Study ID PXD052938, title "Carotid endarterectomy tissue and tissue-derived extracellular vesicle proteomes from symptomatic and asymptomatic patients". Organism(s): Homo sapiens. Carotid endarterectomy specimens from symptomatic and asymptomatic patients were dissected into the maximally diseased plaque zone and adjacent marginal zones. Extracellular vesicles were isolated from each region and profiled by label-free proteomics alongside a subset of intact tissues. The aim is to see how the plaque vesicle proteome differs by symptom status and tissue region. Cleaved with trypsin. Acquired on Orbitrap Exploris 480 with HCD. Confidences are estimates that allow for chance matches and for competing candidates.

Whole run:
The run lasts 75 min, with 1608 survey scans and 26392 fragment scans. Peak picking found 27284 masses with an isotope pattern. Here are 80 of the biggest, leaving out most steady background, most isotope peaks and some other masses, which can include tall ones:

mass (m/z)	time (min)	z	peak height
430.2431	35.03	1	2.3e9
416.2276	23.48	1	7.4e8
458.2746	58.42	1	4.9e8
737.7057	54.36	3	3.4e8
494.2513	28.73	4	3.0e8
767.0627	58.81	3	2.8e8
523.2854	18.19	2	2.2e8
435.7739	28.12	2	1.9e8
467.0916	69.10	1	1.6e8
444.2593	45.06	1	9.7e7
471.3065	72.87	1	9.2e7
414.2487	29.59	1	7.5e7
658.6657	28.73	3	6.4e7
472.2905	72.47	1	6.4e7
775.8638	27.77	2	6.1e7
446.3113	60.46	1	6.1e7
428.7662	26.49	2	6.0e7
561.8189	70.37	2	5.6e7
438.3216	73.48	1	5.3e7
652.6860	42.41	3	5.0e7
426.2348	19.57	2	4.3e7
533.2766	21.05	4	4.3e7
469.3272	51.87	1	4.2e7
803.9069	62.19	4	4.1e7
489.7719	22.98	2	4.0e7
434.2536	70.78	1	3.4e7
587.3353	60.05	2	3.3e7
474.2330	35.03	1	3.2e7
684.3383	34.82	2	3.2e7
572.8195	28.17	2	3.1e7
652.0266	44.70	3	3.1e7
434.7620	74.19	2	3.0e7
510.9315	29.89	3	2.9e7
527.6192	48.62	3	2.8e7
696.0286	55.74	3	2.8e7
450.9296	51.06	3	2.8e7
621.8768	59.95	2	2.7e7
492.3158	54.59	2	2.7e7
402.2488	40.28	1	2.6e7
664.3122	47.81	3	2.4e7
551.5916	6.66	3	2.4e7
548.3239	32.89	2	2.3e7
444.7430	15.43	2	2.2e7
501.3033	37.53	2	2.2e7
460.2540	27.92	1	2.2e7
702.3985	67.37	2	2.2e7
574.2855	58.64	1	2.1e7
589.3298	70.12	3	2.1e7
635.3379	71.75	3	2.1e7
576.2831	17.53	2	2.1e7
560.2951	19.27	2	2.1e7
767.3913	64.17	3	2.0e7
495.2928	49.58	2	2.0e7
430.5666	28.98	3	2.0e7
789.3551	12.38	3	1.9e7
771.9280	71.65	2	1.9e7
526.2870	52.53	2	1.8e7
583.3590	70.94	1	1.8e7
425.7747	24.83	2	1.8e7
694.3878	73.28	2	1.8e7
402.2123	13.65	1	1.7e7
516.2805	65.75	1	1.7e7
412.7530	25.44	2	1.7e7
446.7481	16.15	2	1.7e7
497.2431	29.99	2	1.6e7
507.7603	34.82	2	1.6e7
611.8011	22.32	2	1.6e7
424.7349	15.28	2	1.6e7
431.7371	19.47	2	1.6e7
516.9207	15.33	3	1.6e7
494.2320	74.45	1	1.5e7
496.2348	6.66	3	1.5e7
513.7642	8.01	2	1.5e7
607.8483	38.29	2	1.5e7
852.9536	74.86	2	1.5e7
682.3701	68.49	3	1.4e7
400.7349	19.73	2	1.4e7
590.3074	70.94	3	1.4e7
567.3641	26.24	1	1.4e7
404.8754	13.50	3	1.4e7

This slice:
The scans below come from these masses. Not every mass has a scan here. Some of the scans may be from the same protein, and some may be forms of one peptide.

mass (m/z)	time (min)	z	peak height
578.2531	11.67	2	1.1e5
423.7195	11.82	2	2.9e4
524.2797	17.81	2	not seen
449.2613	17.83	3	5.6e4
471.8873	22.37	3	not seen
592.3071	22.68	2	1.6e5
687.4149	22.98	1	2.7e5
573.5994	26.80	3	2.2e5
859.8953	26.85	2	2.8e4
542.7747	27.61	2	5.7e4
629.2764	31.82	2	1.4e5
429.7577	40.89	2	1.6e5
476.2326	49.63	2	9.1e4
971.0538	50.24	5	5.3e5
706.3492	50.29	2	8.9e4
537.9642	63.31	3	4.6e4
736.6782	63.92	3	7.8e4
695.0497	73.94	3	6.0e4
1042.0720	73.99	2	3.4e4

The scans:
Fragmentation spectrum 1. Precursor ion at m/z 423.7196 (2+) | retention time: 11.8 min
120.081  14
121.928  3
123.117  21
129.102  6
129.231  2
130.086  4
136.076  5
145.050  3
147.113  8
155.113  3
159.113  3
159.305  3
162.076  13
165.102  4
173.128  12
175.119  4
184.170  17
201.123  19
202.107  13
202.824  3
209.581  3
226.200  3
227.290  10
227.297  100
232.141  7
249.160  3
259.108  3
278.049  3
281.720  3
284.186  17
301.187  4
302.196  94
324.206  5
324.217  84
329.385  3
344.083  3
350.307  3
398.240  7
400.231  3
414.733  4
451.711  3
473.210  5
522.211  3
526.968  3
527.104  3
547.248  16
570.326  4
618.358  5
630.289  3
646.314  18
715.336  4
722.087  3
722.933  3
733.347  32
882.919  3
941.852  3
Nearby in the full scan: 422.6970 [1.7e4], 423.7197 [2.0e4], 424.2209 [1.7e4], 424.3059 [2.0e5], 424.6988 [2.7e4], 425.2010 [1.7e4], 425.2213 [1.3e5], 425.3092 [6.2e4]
First choice: ISVAEDGR (95%)
Protein: Gap junction alpha-4 protein (GJA4, P35212)
Ion assignments: a2 173.128, y1 175.119, b2 201.123, y2 232.141, y5 547.248, y6 646.314, y7-H2O 715.336, y7 733.347

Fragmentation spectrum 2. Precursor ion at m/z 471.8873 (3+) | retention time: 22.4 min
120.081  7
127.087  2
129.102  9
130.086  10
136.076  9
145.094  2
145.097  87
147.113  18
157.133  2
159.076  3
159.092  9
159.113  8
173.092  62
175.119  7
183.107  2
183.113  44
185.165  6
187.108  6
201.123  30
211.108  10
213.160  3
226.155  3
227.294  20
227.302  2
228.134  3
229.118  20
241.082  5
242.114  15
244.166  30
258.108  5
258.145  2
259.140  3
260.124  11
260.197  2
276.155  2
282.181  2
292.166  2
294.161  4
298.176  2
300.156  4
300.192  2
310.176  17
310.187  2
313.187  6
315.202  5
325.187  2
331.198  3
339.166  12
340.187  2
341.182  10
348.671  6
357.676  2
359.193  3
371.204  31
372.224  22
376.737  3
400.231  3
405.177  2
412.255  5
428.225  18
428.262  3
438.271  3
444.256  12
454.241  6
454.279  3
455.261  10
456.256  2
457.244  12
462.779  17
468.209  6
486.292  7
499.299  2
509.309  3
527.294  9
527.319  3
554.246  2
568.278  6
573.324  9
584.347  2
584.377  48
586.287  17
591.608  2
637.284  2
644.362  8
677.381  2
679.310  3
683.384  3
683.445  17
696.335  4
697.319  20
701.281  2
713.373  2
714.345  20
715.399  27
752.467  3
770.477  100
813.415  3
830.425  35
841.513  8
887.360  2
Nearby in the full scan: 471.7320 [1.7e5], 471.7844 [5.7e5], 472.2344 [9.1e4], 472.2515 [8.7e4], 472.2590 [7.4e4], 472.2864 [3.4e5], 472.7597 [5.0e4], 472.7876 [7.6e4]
First choice: RAAEVWM(ox)DEYK (90%)
Protein: Polypeptide N-acetylgalactosaminyltransferase 2 (GALNT2, Q10471) (or a close relative)
Ion assignments: y1-H2O 129.102, y1-NH3 130.086, imm. Y 136.076, y1 147.113, imm. W 159.092, y3-H2O²⁺ 211.108, y2-H2O 292.166, y2 310.176, a4 400.231, b4 428.225, a5 499.299, b5 527.294, y4 554.246, y5-CH4SO 637.284, y5 701.281, b6 713.373, y6 887.360
Probably mixed in: IDAASPLEK (2+, m/z 472.26): b2 229.118, y2 276.155, b3 300.156, y4 486.292, y5 573.324, y6 644.362, y7 715.399, y8 830.425

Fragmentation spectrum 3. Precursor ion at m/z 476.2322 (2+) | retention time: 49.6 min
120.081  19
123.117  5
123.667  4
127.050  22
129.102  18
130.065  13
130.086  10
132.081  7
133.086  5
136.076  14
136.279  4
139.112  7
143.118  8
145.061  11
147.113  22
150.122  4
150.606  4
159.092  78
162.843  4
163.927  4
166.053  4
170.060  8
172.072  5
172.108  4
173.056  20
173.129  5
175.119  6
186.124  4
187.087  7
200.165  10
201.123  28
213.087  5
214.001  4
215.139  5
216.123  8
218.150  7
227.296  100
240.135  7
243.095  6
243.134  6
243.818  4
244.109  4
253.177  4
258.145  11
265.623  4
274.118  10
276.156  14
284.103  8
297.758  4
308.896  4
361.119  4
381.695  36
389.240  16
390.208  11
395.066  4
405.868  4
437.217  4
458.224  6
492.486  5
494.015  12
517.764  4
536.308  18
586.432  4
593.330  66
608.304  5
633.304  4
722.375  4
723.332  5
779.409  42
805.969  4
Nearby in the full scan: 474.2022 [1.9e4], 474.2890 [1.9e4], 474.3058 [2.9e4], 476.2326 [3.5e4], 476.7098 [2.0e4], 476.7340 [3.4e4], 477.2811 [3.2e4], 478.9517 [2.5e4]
First choice: GDWGFLEK (99%)
Protein: Gap junction alpha-4 protein (GJA4, P35212)
Ion assignments: imm. F 120.081, y1-H2O 129.102, y1-NH3 130.086, a2 145.061, y1 147.113, imm. W 159.092, b2 173.056, int(LE-CO) 215.139, int(LE) 243.134, int(WG) 244.109, y2-H2O 258.145, y2 276.156, y6-NH3²⁺ 381.695, y3 389.240, y6²⁺ 390.208, y4 536.308, y5 593.330, y6 779.409

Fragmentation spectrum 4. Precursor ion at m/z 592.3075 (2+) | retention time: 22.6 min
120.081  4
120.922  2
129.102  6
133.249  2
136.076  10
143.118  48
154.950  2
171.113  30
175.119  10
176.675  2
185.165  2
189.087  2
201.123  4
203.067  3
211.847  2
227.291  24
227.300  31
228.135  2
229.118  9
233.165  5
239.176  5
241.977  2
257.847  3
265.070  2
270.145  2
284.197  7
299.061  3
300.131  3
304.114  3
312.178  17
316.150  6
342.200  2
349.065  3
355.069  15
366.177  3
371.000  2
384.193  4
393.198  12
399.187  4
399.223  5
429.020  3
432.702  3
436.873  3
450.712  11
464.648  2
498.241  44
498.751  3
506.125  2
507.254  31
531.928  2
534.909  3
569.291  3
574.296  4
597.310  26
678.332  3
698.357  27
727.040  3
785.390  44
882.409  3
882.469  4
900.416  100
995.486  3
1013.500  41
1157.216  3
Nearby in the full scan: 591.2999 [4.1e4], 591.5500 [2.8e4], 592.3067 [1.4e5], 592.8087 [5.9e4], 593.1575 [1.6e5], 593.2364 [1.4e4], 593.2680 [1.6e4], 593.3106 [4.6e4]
First choice: GIIDSTVGEHR (99%)
Protein: Plasma membrane calcium-transporting ATPase 4 (ATP2B4, P23634)
Ion assignments: a2 143.118, b2 171.113, y1 175.119, int(ST) 189.087, int(TV) 201.123, int(DS) 203.067, int(ID) 229.118, b3 284.197, int(DST) 304.114, y2 312.178, int(IDS) 316.150, int(IID) 342.200, y7-H2O²⁺ 384.193, y7²⁺ 393.198, b4 399.223, y8²⁺ 450.712, y4 498.241, y9²⁺ 507.254, b6-H2O 569.291, y5 597.310, y6 698.357, y7 785.390, y8-H2O 882.409, y8 900.416, y9-H2O 995.486, y9 1013.500

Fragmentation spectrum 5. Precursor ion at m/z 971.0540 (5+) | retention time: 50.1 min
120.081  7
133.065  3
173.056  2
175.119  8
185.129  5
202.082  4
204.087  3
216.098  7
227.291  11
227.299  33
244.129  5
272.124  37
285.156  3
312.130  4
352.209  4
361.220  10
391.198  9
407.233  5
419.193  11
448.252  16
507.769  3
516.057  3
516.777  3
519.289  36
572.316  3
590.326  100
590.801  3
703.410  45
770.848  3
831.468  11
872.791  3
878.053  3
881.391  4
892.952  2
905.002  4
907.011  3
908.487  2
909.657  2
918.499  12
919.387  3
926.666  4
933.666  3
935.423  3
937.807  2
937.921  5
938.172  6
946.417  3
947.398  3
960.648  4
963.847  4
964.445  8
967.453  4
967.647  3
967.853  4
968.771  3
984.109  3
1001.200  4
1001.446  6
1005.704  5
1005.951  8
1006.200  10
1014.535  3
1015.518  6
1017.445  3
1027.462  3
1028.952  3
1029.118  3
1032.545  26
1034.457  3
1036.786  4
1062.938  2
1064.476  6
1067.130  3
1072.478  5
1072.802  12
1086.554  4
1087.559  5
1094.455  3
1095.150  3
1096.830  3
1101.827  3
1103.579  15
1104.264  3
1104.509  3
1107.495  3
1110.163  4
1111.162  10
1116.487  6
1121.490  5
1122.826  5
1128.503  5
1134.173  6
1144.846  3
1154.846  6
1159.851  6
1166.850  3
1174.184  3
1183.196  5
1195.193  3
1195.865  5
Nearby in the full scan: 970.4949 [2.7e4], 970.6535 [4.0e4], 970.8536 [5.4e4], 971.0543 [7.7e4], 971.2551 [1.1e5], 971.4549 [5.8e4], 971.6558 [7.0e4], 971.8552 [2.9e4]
First choice: none found

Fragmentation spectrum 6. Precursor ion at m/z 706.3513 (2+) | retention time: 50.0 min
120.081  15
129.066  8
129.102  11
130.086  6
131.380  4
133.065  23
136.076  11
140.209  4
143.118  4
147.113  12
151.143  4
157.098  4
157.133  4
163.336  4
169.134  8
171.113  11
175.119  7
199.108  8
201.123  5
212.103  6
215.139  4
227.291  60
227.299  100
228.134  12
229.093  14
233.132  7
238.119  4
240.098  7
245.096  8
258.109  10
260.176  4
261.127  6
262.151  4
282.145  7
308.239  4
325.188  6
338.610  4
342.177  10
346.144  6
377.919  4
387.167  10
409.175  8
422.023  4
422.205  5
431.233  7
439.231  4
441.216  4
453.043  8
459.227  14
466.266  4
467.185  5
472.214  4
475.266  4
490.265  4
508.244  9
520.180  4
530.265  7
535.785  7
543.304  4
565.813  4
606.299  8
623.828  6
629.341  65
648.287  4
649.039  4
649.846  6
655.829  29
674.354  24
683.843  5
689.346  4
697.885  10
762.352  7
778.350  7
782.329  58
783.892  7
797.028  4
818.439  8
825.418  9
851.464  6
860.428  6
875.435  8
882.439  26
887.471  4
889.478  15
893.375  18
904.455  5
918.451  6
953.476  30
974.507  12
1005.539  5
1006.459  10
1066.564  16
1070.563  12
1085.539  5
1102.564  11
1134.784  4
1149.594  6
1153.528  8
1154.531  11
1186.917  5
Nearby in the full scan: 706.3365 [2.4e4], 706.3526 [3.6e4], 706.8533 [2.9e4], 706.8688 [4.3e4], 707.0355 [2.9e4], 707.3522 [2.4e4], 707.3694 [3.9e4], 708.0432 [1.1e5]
First choice: TPM(ox)IAGGLFVM(ox)DK (99%)
Protein: Polypeptide N-acetylgalactosaminyltransferase 2 (GALNT2, Q10471)
Ion assignments: imm. F 120.081, y1-H2O 129.102, y1-NH3 130.086, y1 147.113, a2 171.113, b2 199.108, int(GGL) 228.134, b3-CH4SO 282.145, b3 346.144, y3 409.175, a4 431.233, b4-H2O 441.216, b4 459.227, b5-CH4SO 466.266, y4 508.244, b5 530.265, y12-CH4SO²⁺ 623.828, y12²⁺ 655.829, p-CH4SO²⁺ 674.354, y8-CH4SO 818.439, y7 825.418, y8 882.439, y9-CH4SO 889.478, b9 904.455, y9 953.476, y10 1066.564, y11-CH4SO 1149.594
Probably mixed in: EQFLDGDGWTSR (2+, m/z 705.82): y1 175.119, b2 258.109, y2 262.151, y5 606.299, y7 778.350, y8 893.375, y9 1006.459, y10 1153.528

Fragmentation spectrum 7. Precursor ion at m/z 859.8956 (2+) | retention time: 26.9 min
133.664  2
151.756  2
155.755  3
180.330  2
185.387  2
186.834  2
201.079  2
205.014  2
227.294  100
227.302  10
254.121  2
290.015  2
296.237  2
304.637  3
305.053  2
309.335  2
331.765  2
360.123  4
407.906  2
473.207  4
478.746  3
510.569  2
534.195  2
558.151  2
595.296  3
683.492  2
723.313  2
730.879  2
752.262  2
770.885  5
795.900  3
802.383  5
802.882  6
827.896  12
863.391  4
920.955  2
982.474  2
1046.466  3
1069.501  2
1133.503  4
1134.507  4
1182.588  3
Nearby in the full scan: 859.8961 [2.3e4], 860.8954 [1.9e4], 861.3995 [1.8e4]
First choice: DPM(ox)LLSGTHVM(ox)EGSGR (90%)
Protein: Plasma membrane calcium-transporting ATPase 4 (ATP2B4, P23634) (or a close relative)
Ion assignments: b3 360.123, b4 473.207, y15²⁺ 802.383, y15²⁺+i 802.882, p-CH4SO²⁺ 827.896, y10-CH4SO 982.474, y10 1046.466, y11-CH4SO 1069.501, y11 1133.503, y11+i 1134.507, y12-CH4SO 1182.588

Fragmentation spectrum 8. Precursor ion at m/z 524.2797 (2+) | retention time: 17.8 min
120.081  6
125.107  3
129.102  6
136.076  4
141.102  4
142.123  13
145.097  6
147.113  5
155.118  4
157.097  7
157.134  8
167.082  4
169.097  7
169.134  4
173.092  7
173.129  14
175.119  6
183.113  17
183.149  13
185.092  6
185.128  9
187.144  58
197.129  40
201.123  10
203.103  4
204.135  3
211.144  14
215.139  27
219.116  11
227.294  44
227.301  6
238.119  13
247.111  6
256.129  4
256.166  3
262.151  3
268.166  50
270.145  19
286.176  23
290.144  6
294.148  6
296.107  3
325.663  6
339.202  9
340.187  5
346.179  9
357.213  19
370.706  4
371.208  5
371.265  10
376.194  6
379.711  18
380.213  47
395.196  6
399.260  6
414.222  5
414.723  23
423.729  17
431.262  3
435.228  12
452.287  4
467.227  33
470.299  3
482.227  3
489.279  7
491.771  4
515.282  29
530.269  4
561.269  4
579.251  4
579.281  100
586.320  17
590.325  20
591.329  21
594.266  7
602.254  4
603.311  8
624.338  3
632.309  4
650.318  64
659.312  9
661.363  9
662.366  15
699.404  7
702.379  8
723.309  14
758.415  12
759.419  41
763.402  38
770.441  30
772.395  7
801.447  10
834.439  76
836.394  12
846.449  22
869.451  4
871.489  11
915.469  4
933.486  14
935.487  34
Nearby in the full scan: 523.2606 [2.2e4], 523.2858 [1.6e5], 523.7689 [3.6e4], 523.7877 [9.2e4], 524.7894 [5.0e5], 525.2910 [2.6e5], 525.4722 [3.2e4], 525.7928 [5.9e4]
First choice: M(ox)VVVGN(deam)GAVGK (40%)
Protein: Ras-related protein Rab-23 (RAB23, Q9ULC3), if the peptide is right
Ion assignments: y1-H2O 129.102, y1 147.113, b2-CH4SO 183.113, y2 204.135, a2 219.116, b2 247.111, y3-NH3 286.176, b3 346.179, y4-NH3 357.213, y5 431.262, y7 603.311, y8 702.379, y9 801.447

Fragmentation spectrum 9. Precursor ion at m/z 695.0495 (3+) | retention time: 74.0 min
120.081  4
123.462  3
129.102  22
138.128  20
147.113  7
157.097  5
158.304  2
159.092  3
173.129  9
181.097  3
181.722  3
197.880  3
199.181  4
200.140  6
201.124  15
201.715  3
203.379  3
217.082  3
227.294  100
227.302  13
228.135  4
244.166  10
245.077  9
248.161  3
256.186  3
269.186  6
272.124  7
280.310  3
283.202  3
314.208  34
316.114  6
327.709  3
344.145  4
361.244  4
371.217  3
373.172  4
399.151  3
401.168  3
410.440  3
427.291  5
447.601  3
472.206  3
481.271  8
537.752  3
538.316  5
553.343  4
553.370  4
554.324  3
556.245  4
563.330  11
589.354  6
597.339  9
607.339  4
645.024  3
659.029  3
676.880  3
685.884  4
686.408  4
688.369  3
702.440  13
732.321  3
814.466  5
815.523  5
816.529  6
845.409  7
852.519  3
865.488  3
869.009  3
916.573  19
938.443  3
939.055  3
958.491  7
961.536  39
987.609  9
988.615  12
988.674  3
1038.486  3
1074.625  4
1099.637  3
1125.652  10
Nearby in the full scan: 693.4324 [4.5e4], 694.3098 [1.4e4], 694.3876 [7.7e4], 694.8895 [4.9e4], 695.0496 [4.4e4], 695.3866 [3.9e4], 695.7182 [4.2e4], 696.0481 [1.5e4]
First choice: NLVM(ox)EELLPTLQTDLLPK (85%)
Protein: Protein Niban 1 (NIBAN1, Q9BZQ8)
Ion assignments: y1-H2O 129.102, y1 147.113, a2 200.140, b2 228.135, y2 244.166, y10-H2O²⁺ 554.324, y10²⁺ 563.330, y6 686.408, b6 732.321, y7 814.466, b7 845.409, b8 958.491, y10 1125.652

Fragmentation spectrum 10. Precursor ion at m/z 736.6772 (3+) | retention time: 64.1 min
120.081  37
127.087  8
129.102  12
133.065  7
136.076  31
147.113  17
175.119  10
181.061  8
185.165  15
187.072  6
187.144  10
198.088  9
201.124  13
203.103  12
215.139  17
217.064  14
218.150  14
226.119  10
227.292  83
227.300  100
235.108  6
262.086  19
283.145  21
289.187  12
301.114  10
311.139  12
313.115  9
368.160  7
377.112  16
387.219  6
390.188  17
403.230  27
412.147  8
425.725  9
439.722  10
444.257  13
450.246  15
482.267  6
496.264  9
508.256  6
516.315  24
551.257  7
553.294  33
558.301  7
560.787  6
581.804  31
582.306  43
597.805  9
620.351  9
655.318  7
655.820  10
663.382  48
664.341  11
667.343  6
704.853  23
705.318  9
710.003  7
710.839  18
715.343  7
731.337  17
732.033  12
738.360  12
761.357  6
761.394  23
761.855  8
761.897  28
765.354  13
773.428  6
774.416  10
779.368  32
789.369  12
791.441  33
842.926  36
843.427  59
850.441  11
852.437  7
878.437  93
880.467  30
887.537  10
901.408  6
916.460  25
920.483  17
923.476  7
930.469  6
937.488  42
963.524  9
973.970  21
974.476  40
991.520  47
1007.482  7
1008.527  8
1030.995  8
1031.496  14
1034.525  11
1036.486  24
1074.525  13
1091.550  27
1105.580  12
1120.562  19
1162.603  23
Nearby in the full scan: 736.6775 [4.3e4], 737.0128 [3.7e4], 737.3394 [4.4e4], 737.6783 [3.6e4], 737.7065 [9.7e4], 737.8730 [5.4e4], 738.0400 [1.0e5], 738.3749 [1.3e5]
First choice: M(ox)NDFYIVDRDAFFNPATR (99%)
Protein: Anoctamin-6 (ANO6, Q4KMQ2)
Ion assignments: imm. F 120.081, imm. Y 136.076, y1 175.119, b2-CH4SO 198.088, b2 262.086, b3-CH4SO 313.115, b3 377.112, y4 444.257, y5 558.301, y10²⁺ 597.805, y11²⁺ 655.318, y11²⁺+i 655.820, y12²⁺ 704.853, p-CH4SO³⁺ 715.343, y13²⁺ 761.394, y13²⁺+i 761.897, y14²⁺ 842.926, y14²⁺+i 843.427, y7 852.437, y15²⁺ 916.460, y8 923.476, y16²⁺ 973.970, y16²⁺+i 974.476, y17²⁺ 1030.995, y17²⁺+i 1031.496

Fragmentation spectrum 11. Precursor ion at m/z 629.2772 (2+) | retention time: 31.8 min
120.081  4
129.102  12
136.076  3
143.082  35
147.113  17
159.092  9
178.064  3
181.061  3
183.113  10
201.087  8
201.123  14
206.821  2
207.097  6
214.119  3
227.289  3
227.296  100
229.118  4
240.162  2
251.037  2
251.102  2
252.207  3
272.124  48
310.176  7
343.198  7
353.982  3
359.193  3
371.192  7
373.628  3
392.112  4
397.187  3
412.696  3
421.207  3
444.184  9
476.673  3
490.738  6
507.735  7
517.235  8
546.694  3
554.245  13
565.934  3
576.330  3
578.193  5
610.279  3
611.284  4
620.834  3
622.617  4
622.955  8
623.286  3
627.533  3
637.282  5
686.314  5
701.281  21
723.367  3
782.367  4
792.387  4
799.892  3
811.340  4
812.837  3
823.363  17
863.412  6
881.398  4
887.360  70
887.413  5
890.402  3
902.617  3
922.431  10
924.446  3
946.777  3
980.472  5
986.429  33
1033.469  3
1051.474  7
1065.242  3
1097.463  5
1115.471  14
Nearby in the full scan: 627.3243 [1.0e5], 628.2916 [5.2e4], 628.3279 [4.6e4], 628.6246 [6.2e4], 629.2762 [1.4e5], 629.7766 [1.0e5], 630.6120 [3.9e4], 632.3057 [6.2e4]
Against scan 2, this peptide measures about 156.10 Da lighter. Recurring here: that scan's y1, y2, y4, y5 and y6. Moved by the same mass: scan 2's b4 to 272.124 (b3 here), b5 to 371.192 (b4 here).
First choice: AAEVWM(ox)DEYK (99%)
Protein: Polypeptide N-acetylgalactosaminyltransferase 2 (GALNT2, Q10471) (or a close relative)
Ion assignments: y1-H2O 129.102, imm. Y 136.076, b2 143.082, y1 147.113, imm. W 159.092, int(AE) 201.087, int(EV-CO) 201.123, int(EV) 229.118, b3 272.124, y2 310.176, a4 343.198, b4 371.192, int(M(ox)DE) 392.112, y3-H2O 421.207, y6²⁺ 444.184, y4 554.245, int(WM(ox)DE) 578.193, y5-CH4SO 637.282, y5 701.281, y6-CH4SO 823.363, y6 887.360, y7-CH4SO 922.431, y7 986.429, y8-CH4SO 1051.474, y8-H2O 1097.463, y8 1115.471
Probably mixed in: HELTEISNVDVETQSGK (3+, m/z 629.31): b5 610.279, b6 723.367, y8 863.412, b8 924.446

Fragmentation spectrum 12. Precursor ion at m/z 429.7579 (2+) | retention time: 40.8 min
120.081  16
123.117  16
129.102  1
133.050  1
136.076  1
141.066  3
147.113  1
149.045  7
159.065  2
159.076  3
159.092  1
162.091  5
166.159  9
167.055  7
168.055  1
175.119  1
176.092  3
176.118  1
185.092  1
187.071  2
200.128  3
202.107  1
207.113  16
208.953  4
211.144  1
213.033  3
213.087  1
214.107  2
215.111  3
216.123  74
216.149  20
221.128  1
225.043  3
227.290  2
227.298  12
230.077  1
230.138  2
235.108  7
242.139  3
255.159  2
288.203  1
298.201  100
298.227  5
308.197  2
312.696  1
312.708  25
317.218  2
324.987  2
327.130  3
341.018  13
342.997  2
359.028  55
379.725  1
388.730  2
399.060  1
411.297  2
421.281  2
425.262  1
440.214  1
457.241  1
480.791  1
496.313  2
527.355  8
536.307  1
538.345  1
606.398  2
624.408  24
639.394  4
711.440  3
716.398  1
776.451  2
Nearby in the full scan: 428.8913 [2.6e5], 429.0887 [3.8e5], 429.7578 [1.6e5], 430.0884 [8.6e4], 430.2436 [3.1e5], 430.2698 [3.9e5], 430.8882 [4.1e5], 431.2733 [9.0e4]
First choice: FSPPLLGK (98%)
Protein: Cytochrome P450 4X1 (CYP4X1, Q8N118)
Ion assignments: imm. F 120.081, y1-H2O 129.102, y1 147.113, a2 207.113, b2 235.108, y6²⁺ 312.708, y3 317.218, y5 527.355, y6 624.408, y7 711.440
Probably mixed in: ADPDNLQALHTLHLR (4+, m/z 429.23): y1 175.119, b2 187.071, y2 288.203, y3 425.262, y4 538.345, y5 639.394, y6 776.451

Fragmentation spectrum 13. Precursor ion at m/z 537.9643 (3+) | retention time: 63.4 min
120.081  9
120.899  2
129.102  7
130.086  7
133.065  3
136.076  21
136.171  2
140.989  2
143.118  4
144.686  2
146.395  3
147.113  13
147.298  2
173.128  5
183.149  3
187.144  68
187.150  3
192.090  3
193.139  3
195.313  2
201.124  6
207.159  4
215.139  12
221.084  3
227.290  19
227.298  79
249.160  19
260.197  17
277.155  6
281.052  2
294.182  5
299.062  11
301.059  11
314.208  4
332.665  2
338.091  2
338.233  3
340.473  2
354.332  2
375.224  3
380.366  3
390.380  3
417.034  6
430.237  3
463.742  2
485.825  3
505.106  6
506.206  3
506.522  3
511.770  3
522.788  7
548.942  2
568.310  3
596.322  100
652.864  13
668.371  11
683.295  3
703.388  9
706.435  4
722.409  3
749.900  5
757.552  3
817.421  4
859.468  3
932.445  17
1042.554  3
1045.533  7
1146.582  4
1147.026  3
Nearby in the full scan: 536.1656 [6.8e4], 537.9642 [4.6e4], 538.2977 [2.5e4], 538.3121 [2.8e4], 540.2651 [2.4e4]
First choice: LYSLLYHSDIIFK (99%)
Protein: Cytochrome P450 4X1 (CYP4X1, Q8N118)
Ion assignments: imm. F 120.081, y1-H2O 129.102, y1-NH3 130.086, imm. Y 136.076, y1 147.113, a2 249.160, b2 277.155, y2 294.182, y7²⁺ 430.237, y8²⁺ 511.770, y9²⁺ 568.310, y11²⁺ 668.371, y6 722.409, y12²⁺ 749.900, y7 859.468

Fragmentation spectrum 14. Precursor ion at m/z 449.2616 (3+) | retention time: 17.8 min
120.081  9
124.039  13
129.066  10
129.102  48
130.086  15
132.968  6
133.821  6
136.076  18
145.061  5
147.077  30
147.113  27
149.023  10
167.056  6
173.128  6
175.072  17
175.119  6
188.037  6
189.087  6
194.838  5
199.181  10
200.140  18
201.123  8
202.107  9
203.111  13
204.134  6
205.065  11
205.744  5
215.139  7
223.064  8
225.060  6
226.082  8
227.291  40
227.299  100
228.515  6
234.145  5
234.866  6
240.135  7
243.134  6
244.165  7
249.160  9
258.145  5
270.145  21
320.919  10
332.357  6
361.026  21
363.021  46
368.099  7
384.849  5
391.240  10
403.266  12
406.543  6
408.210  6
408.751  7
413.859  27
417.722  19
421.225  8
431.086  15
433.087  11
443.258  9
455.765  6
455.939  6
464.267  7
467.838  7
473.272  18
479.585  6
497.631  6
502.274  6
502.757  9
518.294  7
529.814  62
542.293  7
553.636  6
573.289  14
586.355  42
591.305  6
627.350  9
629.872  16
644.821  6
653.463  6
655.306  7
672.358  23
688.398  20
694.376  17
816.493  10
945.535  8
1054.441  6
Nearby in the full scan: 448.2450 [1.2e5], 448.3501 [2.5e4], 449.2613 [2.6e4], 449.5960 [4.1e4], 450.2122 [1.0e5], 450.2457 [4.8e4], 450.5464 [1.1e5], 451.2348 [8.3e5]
First choice: SSLLEKGLDGAKK (99%)
Protein: Dermcidin (DCD, P81605)
Ion assignments: y1-H2O 129.102, y1-NH3 130.086, a2 147.077, y1 147.113, b2 175.072, b3-H2O 270.145, y11³⁺ 391.240, y4 403.266, y8²⁺ 408.751, p-H2O³⁺ 443.258, y9-H2O²⁺ 464.267, y9²⁺ 473.272, y5 518.294, y10²⁺ 529.814, y11²⁺ 586.355, y12²⁺ 629.872, y7 688.398, y8 816.493, y9 945.535

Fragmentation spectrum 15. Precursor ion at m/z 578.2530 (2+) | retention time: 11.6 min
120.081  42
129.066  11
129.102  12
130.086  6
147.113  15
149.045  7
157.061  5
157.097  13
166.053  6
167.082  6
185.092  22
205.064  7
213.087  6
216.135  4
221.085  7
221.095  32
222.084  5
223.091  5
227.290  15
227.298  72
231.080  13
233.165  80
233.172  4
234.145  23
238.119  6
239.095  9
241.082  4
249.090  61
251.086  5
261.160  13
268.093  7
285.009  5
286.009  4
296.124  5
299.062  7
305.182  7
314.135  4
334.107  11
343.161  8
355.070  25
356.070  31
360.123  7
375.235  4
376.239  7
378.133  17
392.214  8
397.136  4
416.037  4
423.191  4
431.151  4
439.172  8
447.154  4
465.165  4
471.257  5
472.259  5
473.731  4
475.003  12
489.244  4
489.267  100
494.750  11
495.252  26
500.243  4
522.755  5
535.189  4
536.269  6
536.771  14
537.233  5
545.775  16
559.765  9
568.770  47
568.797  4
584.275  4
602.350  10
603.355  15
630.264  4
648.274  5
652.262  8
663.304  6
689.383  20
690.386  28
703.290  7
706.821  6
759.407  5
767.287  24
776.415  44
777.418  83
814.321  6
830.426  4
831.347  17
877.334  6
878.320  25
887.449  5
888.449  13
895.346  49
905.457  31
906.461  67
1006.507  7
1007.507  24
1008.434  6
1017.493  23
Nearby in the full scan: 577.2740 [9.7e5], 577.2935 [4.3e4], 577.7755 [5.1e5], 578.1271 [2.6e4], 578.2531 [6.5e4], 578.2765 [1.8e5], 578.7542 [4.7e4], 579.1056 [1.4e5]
First choice: FIQDDNM(ox)EK (99%)
Protein: Cytochrome P450 4X1 (CYP4X1, Q8N118)
Ion assignments: imm. F 120.081, y1-H2O 129.102, y1-NH3 130.086, y1 147.113, a2 233.165, b2 261.160, y3 423.191, y7-H2O²⁺ 439.172, y4 537.233, y5 652.262, y6-CH4SO 703.290, y6 767.287, y7-CH4SO 831.347, y7-H2O 877.334, y7-NH3 878.320, y7 895.346, y8 1008.434
Probably mixed in: M(ox)TESSLPSASK (2+, m/z 577.27): y2 234.145, b2 249.090, y3 305.182, b3 378.133, y4 392.214, b4 465.165, y5 489.267, y6 602.350, y7 689.383, y8 776.415, y9 905.457, y10 1006.507

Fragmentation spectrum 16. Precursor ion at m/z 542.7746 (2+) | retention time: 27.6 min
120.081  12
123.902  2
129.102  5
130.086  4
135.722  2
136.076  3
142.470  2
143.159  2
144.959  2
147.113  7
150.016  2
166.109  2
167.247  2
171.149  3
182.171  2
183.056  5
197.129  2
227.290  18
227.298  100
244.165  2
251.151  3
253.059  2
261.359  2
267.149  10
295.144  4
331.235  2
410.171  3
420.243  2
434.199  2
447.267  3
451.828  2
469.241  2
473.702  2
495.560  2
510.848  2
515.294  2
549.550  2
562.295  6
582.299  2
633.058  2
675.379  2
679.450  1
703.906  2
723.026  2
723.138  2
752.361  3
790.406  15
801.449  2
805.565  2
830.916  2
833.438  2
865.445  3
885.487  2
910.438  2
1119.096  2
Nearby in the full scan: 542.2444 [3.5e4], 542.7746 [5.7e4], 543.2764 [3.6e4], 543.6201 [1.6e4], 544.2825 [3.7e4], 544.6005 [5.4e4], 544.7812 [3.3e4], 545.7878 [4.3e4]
First choice: FFDIDSGRK (99%)
Protein: Plasma membrane calcium-transporting ATPase 4 (ATP2B4, P23634)
Ion assignments: imm. F 120.081, y1-H2O 129.102, y1-NH3 130.086, y1 147.113, a2 267.149, b2 295.144, b3 410.171, y4 447.267, y8²⁺ 469.241, y5 562.295, y6 675.379, y7 790.406

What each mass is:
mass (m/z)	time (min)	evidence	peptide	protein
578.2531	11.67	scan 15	FIQDDNM(ox)EK	CYP4X1
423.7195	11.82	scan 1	ISVAEDGR	GJA4
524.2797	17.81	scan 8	M(ox)VVVGN(deam)GAVGK (only a guess)	RAB23, if the peptide is right
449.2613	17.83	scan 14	SSLLEKGLDGAKK	DCD
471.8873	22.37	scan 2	RAAEVWM(ox)DEYK	GALNT2 (or a close relative)
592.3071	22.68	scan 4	GIIDSTVGEHR	ATP2B4
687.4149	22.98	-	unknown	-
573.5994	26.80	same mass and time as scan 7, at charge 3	DPM(ox)LLSGTHVM(ox)EGSGR	ATP2B4 (or a close relative)
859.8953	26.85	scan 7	DPM(ox)LLSGTHVM(ox)EGSGR	ATP2B4 (or a close relative)
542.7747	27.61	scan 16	FFDIDSGRK	ATP2B4
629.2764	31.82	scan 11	AAEVWM(ox)DEYK	GALNT2 (or a close relative)
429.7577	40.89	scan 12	FSPPLLGK	CYP4X1
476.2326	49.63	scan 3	GDWGFLEK	GJA4
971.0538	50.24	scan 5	unknown	-
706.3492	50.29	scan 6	TPM(ox)IAGGLFVM(ox)DK	GALNT2
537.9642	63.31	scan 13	LYSLLYHSDIIFK	CYP4X1
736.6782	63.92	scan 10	M(ox)NDFYIVDRDAFFNPATR	ANO6
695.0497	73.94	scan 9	NLVM(ox)EELLPTLQTDLLPK	NIBAN1
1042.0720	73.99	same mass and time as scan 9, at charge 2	NLVM(ox)EELLPTLQTDLLPK	NIBAN1

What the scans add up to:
- Scans 1 and 3: 2 peptides of Gap junction alpha-4 protein (GJA4, P35212). These scans cover residues 2-9 and 137-144 of its 333 residues.
- Scans 2, 6 and 11: 3 peptides of Polypeptide N-acetylgalactosaminyltransferase 2 (GALNT2, Q10471). These scans cover residues 303-315 and 383-393 of its 571 residues. 2 of the peptides could also come from a close relative.
- Scans 4, 7 and 16: 3 peptides of Plasma membrane calcium-transporting ATPase 4 (ATP2B4, P23634). These scans cover residues 253-268, 767-777 and 941-949 of its 1241 residues. 1 of the peptides could also come from a close relative.
- Scans 12, 13 and 15: 3 peptides of Cytochrome P450 4X1 (CYP4X1, Q8N118). These scans cover residues 60-68, 116-123 and 227-239 of its 509 residues.